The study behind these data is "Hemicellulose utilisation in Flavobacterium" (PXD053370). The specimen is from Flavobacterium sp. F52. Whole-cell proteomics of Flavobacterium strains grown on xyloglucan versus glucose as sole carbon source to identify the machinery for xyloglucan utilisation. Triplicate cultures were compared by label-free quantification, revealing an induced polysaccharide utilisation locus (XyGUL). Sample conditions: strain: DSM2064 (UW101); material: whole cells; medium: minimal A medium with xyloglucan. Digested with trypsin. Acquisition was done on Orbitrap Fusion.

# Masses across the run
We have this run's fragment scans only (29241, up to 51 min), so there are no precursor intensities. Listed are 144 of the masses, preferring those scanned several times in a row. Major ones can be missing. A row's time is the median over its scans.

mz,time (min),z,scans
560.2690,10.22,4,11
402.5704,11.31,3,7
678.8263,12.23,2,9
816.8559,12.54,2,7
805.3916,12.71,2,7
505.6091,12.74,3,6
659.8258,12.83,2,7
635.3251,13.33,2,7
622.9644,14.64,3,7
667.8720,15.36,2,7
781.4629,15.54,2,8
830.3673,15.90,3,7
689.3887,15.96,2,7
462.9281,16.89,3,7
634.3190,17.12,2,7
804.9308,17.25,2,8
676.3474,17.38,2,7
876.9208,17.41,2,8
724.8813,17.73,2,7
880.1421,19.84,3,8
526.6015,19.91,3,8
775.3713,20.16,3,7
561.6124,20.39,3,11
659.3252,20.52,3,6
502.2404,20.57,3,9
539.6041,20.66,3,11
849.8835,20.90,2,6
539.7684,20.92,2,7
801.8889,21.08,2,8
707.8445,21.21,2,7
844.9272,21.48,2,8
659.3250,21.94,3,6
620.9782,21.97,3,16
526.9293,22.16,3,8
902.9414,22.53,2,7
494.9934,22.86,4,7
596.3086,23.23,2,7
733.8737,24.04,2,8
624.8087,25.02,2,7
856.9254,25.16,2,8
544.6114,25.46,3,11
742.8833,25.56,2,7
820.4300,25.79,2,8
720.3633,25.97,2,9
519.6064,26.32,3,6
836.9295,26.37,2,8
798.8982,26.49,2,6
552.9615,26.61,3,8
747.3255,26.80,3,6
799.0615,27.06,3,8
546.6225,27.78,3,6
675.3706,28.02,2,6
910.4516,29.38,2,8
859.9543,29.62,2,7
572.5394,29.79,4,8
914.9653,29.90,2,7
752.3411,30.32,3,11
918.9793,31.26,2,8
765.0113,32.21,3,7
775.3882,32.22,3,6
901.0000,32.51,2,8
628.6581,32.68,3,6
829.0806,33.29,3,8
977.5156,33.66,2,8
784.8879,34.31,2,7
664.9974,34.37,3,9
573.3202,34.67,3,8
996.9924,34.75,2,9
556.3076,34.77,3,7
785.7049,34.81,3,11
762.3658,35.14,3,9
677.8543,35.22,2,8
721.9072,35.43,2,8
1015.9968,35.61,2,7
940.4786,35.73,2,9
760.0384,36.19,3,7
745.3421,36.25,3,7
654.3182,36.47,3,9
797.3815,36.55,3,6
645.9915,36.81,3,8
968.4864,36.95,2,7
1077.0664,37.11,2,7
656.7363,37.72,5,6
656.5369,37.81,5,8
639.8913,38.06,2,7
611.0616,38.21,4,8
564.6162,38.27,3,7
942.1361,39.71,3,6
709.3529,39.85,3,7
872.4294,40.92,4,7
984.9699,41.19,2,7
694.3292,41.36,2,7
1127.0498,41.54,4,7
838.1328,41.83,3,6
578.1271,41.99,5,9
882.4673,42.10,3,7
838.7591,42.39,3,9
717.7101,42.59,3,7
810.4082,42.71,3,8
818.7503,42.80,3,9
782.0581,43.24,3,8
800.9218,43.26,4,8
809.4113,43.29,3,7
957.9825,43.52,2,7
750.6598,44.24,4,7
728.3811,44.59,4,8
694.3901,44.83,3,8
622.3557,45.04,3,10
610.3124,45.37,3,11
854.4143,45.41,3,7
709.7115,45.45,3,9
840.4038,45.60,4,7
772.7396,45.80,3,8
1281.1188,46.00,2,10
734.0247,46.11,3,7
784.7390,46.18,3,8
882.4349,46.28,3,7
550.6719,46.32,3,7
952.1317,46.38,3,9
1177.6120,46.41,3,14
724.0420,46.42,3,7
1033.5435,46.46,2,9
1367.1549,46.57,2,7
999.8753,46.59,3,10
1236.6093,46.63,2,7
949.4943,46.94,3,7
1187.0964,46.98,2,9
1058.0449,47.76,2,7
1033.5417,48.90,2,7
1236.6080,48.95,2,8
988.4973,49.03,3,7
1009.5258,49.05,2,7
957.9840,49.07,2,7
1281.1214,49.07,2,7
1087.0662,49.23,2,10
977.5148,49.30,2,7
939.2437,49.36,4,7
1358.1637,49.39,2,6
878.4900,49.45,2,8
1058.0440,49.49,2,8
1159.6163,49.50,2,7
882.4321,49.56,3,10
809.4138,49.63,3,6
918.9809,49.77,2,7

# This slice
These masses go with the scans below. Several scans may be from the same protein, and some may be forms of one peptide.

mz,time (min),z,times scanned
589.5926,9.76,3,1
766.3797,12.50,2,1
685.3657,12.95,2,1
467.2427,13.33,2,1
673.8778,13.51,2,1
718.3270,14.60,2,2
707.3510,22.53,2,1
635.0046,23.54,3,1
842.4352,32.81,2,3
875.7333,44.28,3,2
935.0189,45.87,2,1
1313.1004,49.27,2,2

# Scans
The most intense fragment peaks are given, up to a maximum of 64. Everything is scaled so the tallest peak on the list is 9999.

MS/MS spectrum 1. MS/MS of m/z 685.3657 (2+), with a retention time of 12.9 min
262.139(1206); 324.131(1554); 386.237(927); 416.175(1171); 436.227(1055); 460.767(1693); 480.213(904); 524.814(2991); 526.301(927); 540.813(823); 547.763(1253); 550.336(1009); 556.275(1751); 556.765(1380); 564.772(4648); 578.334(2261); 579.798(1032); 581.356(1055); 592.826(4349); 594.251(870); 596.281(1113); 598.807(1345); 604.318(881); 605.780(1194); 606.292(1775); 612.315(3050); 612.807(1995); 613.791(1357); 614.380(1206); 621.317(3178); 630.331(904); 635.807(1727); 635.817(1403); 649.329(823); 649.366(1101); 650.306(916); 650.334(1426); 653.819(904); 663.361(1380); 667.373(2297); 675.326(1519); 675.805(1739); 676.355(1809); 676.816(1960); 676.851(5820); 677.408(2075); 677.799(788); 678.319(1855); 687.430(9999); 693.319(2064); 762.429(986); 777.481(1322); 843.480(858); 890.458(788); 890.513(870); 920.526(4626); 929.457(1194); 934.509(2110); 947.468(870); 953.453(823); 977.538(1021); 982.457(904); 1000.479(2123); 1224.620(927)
Marked peaks: 262.139 is y2, 480.213 is y4, 564.772 is y11(2+), 578.334 is b6, 594.251 is y5, 612.315 is b12(2+), 612.807 is y12-NH3(2+), 621.317 is y12(2+), 675.326 is y6-H2O, 676.355 is precursor-H2O(2+), 676.851 is precursor-NH3(2+), 677.408 is b7, 693.319 is y6, 890.513 is b9, 929.457 is y8, 977.538 is b10, 982.457 is y9-H2O, 1000.479 is y9, 1224.620 is y12-NH3
Ranking:
- KLGAAHVVNSMDK (prob. 99%)

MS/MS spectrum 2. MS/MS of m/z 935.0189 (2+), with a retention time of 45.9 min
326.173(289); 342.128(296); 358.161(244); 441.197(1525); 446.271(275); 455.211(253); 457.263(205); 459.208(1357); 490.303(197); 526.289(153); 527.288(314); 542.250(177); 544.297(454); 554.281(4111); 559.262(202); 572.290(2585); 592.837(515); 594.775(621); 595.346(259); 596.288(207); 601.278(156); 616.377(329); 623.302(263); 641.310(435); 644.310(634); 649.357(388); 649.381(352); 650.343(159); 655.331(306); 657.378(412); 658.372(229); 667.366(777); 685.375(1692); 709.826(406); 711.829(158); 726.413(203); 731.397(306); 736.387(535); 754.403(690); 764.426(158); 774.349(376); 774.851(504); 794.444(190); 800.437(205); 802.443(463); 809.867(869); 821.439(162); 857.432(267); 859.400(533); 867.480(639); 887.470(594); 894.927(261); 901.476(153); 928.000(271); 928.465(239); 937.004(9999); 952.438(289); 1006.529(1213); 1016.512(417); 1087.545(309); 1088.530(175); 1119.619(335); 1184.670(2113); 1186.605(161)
Marked peaks: 358.161 is b3, 441.197 is b4-H2O, 457.263 is int(IETL), 459.208 is b4, 490.303 is y4, 544.297 is a5, 554.281 is b5-H2O, 572.290 is b5, 592.837 is y11(2+), 649.381 is y12(2+), 657.378 is a6, 667.366 is b6-H2O, 685.375 is b6, 764.426 is b7-H2O, 1184.670 is y11
Ranking:
- DIETLLPIENAAVVIMK (prob. 90%)

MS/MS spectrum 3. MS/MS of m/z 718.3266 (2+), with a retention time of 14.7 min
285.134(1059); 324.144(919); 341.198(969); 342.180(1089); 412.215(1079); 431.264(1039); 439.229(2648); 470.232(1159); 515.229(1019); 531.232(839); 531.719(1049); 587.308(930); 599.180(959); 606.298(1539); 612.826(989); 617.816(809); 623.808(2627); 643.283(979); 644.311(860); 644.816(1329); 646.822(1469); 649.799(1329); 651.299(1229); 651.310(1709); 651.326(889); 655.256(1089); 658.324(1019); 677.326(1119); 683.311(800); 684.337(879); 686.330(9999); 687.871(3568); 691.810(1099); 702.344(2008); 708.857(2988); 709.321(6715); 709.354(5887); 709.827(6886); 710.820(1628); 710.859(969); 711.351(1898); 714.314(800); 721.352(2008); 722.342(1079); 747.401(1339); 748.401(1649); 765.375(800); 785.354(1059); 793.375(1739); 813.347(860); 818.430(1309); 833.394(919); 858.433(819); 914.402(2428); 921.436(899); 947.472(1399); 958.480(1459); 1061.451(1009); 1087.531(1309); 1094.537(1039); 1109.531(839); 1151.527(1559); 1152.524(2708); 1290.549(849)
Marked peaks: 285.134 is b2, 515.229 is b4, 643.283 is b5, 649.799 is y11(2+), 651.299 is y5, 686.330 is a6, 709.321 is precursor-H2O(2+), 709.827 is precursor-NH3(2+), 714.314 is b6, 722.342 is y6, 785.354 is b7, 793.375 is y7, 914.402 is b8, 921.436 is y8, 1061.451 is b9, 1087.531 is y10-CH4SO, 1151.527 is y10
Ranking:
- HFTEQAAEM(ox)VEK (prob. 99%)

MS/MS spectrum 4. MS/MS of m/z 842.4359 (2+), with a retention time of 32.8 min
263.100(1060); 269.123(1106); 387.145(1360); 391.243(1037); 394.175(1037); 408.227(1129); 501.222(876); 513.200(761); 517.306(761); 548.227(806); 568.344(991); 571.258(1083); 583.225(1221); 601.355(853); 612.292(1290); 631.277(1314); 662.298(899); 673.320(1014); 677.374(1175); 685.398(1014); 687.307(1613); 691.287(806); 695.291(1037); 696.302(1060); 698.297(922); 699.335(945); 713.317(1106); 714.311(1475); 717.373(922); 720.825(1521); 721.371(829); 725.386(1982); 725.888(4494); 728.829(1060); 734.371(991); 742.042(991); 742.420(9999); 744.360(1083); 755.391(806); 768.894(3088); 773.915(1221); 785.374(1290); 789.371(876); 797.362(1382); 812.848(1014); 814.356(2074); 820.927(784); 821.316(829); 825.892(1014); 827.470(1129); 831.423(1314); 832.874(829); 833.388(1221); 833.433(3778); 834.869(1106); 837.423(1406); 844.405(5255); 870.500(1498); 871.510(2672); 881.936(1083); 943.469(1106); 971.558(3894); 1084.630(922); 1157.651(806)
Marked peaks: 695.291 is b6-H2O, 713.317 is b6, 725.386 is y12(2+), 742.420 is y6, 755.391 is b13(2+), 768.894 is y13(2+), 814.356 is b7, 833.433 is precursor-H2O(2+), 870.500 is y7, 971.558 is y8, 1084.630 is y9
Ranking:
- FSYSDLTKPLTQQR (prob. 99%)

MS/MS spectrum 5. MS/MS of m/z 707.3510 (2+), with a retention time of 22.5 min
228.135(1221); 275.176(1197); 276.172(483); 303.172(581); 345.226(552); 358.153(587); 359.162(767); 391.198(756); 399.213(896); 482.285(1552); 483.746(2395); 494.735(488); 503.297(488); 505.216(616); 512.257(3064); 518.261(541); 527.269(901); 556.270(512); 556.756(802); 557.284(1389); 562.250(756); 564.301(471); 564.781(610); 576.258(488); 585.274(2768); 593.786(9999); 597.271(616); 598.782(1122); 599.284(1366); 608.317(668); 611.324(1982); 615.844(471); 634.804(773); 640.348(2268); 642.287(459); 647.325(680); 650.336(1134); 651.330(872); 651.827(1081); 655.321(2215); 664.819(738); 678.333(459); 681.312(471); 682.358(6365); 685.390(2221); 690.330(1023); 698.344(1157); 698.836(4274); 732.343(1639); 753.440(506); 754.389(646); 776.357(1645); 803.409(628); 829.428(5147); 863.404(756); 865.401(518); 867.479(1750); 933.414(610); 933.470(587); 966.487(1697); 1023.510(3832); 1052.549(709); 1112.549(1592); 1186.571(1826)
Marked peaks: 228.135 is b2, 345.226 is y3, 391.198 is b3, 482.285 is y4, 483.746 is y8(2+), 505.216 is int(YGHF), 512.257 is y9(2+), 557.284 is a5, 585.274 is b5, 593.786 is y10(2+), 611.324 is y5, 650.336 is y11(2+), 682.358 is y6, 698.344 is precursor-H2O(2+), 698.836 is precursor-NH3(2+), 732.343 is b6, 829.428 is y7, 966.487 is y8, 1023.510 is y9, 1186.571 is y10
Ranking:
- NIYGHFAEHLGR (prob. 99%)
Protein: non-reducing end alpha-L-arabinofuranosidase (NU08_0719, A0A444W2F0, Flavobacterium anhuiense)

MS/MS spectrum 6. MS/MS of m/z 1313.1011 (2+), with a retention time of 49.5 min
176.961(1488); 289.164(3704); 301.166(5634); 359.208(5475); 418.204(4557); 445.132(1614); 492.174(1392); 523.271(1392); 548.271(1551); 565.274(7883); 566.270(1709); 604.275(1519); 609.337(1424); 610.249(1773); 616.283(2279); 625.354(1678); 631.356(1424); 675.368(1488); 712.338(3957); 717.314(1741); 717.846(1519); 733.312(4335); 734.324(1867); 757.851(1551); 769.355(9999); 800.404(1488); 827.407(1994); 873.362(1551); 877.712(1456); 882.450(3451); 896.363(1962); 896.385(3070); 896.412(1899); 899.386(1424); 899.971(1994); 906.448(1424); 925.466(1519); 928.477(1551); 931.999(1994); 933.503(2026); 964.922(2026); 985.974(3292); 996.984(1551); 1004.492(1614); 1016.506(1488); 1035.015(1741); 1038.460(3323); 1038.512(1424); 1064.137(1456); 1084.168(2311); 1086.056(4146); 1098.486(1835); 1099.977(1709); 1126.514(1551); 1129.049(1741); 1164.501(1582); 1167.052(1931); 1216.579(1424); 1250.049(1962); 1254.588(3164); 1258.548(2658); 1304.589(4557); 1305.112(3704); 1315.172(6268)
Marked peaks: 289.164 is y2, 418.204 is y3, 565.274 is y4, 604.275 is b7, 712.338 is y5, 733.312 is b8, 769.355 is y6, 882.450 is y7, 896.385 is b9, 1038.460 is b11, 1098.486 is y19(2+), 1126.514 is y9, 1254.588 is y10, 1258.548 is b13, 1304.589 is precursor-NH3(2+)
Ranking:
- AGGIMSSEYAAGYIQDELGFFENR (prob. 99%)

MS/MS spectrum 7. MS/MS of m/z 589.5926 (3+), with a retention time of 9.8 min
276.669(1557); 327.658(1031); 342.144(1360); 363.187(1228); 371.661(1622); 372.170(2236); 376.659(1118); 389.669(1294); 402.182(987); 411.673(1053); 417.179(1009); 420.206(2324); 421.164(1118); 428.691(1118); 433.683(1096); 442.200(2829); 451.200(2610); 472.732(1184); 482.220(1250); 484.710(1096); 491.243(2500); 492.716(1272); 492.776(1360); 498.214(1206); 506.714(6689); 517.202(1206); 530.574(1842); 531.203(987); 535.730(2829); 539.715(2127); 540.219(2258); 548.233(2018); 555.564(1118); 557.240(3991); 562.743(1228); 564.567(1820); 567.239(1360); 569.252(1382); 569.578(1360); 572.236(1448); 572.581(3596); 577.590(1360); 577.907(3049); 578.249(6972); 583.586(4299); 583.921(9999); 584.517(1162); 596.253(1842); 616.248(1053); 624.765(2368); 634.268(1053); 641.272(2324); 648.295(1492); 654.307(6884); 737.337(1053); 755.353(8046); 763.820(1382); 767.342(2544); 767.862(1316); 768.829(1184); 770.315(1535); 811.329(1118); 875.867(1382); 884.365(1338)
Marked peaks: 327.658 is y6(2+), 342.144 is b6(2+), 363.187 is y3, 372.170 is b3, 376.659 is b7-H2O(2+), 420.206 is y4, 433.683 is b8-H2O(2+), 491.243 is y5, 506.714 is b9(2+), 548.233 is b10-H2O(2+), 557.240 is b10(2+), 578.249 is b5-H2O, 583.586 is precursor-H2O(3+), 583.921 is precursor-NH3(3+), 596.253 is b5, 654.307 is y6, 737.337 is y7-H2O, 755.353 is y7, 770.315 is b7, 884.365 is b8
Ranking:
- AYHHSSSNQTYAGESK (prob. 99%)

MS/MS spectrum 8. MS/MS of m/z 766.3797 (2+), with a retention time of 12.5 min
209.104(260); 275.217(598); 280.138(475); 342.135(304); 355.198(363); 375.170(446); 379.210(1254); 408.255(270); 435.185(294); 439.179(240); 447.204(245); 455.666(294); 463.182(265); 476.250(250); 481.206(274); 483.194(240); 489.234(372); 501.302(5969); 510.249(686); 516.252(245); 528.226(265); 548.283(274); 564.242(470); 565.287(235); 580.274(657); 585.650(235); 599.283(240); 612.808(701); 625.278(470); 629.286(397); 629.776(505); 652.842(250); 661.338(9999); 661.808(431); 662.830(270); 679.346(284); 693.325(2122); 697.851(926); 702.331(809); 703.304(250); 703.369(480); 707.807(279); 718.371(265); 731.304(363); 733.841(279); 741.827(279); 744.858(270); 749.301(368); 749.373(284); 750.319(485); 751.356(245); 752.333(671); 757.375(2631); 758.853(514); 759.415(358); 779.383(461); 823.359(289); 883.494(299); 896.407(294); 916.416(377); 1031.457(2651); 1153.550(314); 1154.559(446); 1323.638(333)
Marked peaks: 209.104 is b2, 280.138 is b3, 355.198 is int(PEK), 375.170 is int(MDK), 379.210 is b4, 501.302 is y4, 510.249 is b5, 625.278 is b6, 629.286 is b11(2+), 693.325 is b12(2+), 697.851 is y12(2+), 757.375 is precursor-H2O(2+), 779.383 is y6, 1031.457 is b9, 1153.550 is y9, 1154.559 is y9 isotope, 1323.638 is y11
Ranking:
- HAAVMDKYDPEKK (prob. 99%)
Protein: non-reducing end alpha-L-arabinofuranosidase (NU08_0719, A0A444W2F0, Flavobacterium anhuiense)

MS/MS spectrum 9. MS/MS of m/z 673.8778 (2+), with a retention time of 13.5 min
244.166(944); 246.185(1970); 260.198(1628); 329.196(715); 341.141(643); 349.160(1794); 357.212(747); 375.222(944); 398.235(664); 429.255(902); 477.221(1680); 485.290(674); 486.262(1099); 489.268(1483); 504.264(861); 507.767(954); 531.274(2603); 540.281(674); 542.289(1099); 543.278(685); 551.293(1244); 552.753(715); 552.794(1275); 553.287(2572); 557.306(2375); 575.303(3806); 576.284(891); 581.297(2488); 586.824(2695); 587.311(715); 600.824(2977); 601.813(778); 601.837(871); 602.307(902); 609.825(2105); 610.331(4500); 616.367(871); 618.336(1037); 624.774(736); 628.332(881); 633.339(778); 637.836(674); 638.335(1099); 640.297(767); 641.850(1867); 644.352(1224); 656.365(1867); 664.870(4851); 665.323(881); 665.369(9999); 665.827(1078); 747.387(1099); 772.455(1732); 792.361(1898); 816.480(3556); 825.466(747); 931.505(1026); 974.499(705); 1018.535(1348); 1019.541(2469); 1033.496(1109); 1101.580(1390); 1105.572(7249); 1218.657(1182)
Marked peaks: 246.185 is y2, 357.212 is y3-H2O, 375.222 is y3, 398.235 is b4-H2O, 486.262 is y4-H2O, 504.264 is y4, 531.274 is b5, 542.289 is b10-H2O(2+), 551.293 is b10(2+), 553.287 is y10(2+), 575.303 is y5, 600.824 is b11(2+), 609.825 is y11(2+), 616.367 is a6, 644.352 is b6, 664.870 is precursor-H2O(2+), 665.369 is precursor-NH3(2+), 772.455 is b7, 816.480 is y7, 931.505 is y8, 1018.535 is y9, 1101.580 is b10, 1105.572 is y10, 1218.657 is y11
Ranking:
- KLSSDLKAEEVK (prob. 99%)
Protein: Corrinoid adenosyltransferase (SAMN02927916_3032, A0ABY0LVR8, Flavobacterium anhuiense)

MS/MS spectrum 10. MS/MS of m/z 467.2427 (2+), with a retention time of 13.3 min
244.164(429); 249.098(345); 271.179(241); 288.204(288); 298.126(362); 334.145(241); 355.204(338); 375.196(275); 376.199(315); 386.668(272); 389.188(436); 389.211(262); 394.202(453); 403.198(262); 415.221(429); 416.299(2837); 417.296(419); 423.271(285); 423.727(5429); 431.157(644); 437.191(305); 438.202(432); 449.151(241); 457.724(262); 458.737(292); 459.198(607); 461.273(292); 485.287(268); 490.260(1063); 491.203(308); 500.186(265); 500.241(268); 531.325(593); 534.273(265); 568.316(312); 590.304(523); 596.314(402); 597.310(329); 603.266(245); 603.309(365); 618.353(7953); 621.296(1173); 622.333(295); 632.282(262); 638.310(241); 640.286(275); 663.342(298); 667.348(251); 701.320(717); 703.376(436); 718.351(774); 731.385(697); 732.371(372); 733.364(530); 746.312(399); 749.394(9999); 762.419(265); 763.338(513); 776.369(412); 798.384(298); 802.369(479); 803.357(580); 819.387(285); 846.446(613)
Marked peaks: 416.299 is y3, 423.727 is y7(2+), 431.157 is int(PMSD), 531.325 is y4, 618.353 is y5, 731.385 is y6-H2O, 732.371 is y6-NH3, 749.394 is y6, 846.446 is y7
Ranking:
- SPMSDLRK (prob. 99%)
Protein: non-reducing end alpha-L-arabinofuranosidase (NU08_0719, A0A444W2F0, Flavobacterium anhuiense)

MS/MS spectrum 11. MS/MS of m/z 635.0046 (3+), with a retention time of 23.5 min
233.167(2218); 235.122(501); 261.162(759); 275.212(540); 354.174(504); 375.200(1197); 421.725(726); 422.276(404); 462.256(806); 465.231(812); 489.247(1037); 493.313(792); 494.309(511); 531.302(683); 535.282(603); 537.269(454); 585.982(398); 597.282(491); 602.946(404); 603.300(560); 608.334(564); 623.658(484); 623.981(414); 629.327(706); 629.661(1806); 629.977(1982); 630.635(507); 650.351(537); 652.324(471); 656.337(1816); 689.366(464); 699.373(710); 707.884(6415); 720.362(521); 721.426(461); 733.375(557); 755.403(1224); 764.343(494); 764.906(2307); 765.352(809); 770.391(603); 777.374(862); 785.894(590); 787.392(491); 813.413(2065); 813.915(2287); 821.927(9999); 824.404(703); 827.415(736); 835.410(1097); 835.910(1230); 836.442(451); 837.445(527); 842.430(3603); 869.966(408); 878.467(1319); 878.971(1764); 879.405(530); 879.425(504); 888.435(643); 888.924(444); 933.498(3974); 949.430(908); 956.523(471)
Marked peaks: 233.167 is a2, 261.162 is b2, 275.212 is y2, 354.174 is int(PQQ), 375.200 is b3, 422.276 is y3, 489.247 is b4, 493.313 is y4, 531.302 is y9(2+), 585.982 is y15(3+), 608.334 is y5, 629.327 is precursor-NH3(3+), 650.351 is y11-H2O(2+), 699.373 is y12-NH3(2+), 707.884 is y12(2+), 721.426 is y6, 764.906 is y13(2+), 813.413 is y14-NH3(2+), 813.915 is y14-NH3(2+) isotope, 821.927 is y14(2+), 824.404 is b7-H2O, 836.442 is y7, 842.430 is b7, 869.966 is b15-H2O(2+), 878.467 is y15(2+), 878.971 is b15(2+), 933.498 is y8
Ranking:
- FINNPQQKPDLDAFKK (prob. 99%)

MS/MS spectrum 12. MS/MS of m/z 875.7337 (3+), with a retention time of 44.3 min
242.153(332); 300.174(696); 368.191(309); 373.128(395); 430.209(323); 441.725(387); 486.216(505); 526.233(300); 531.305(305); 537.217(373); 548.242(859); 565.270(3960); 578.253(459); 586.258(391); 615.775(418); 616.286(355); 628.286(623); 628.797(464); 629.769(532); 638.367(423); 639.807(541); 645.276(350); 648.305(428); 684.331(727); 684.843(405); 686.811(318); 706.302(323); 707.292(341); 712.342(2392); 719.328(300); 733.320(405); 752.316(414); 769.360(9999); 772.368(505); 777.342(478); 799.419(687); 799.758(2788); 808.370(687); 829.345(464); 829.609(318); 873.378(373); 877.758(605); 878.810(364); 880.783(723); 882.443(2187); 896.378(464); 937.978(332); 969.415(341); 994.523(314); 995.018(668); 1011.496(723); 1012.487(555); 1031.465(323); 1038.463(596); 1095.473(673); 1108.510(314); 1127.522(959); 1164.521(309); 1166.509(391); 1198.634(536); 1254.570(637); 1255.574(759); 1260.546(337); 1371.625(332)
Same neutral mass as scan 6, in a different charge state, but 5 min earlier. The peaks in common include that scan's b8, b9, b11, y4, y5, y6, y7 and y10.
Marked peaks: 430.209 is b5, 441.725 is y7(2+), 486.216 is int(IQDE), 548.242 is y4-NH3, 565.270 is y4, 586.258 is b7-H2O, 684.331 is y11(2+), 712.342 is y5, 733.320 is b8, 769.360 is y6, 882.443 is y7, 896.378 is b9, 1011.496 is y8, 1038.463 is b11, 1095.473 is b12, 1108.510 is y9-H2O, 1254.570 is y10, 1255.574 is y10 isotope, 1371.625 is b14
Ranking:
- AGGIMSSEYAAGYIQDELGFFENR (prob. 99%)

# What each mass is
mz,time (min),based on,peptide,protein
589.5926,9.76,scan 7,AYHHSSSNQTYAGESK,-
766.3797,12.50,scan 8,HAAVMDKYDPEKK,non-reducing end alpha-L-arabinofuranosidase (A0A444W2F0)
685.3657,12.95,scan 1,KLGAAHVVNSMDK,-
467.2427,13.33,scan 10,SPMSDLRK,non-reducing end alpha-L-arabinofuranosidase (A0A444W2F0)
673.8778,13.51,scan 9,KLSSDLKAEEVK,Corrinoid adenosyltransferase (A0ABY0LVR8)
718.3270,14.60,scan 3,HFTEQAAEM(ox)VEK,-
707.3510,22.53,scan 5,NIYGHFAEHLGR,non-reducing end alpha-L-arabinofuranosidase (A0A444W2F0)
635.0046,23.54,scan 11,FINNPQQKPDLDAFKK,-
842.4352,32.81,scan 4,FSYSDLTKPLTQQR,-
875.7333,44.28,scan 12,AGGIMSSEYAAGYIQDELGFFENR,-
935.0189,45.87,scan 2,DIETLLPIENAAVVIMK,-
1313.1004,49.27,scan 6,AGGIMSSEYAAGYIQDELGFFENR,-

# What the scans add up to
- Scans 5, 8 and 10: 3 peptides of non-reducing end alpha-L-arabinofuranosidase (NU08_0719, A0A444W2F0, Flavobacterium anhuiense). These scans cover residues 40-51, 170-177 and 299-311 of its 514 residues.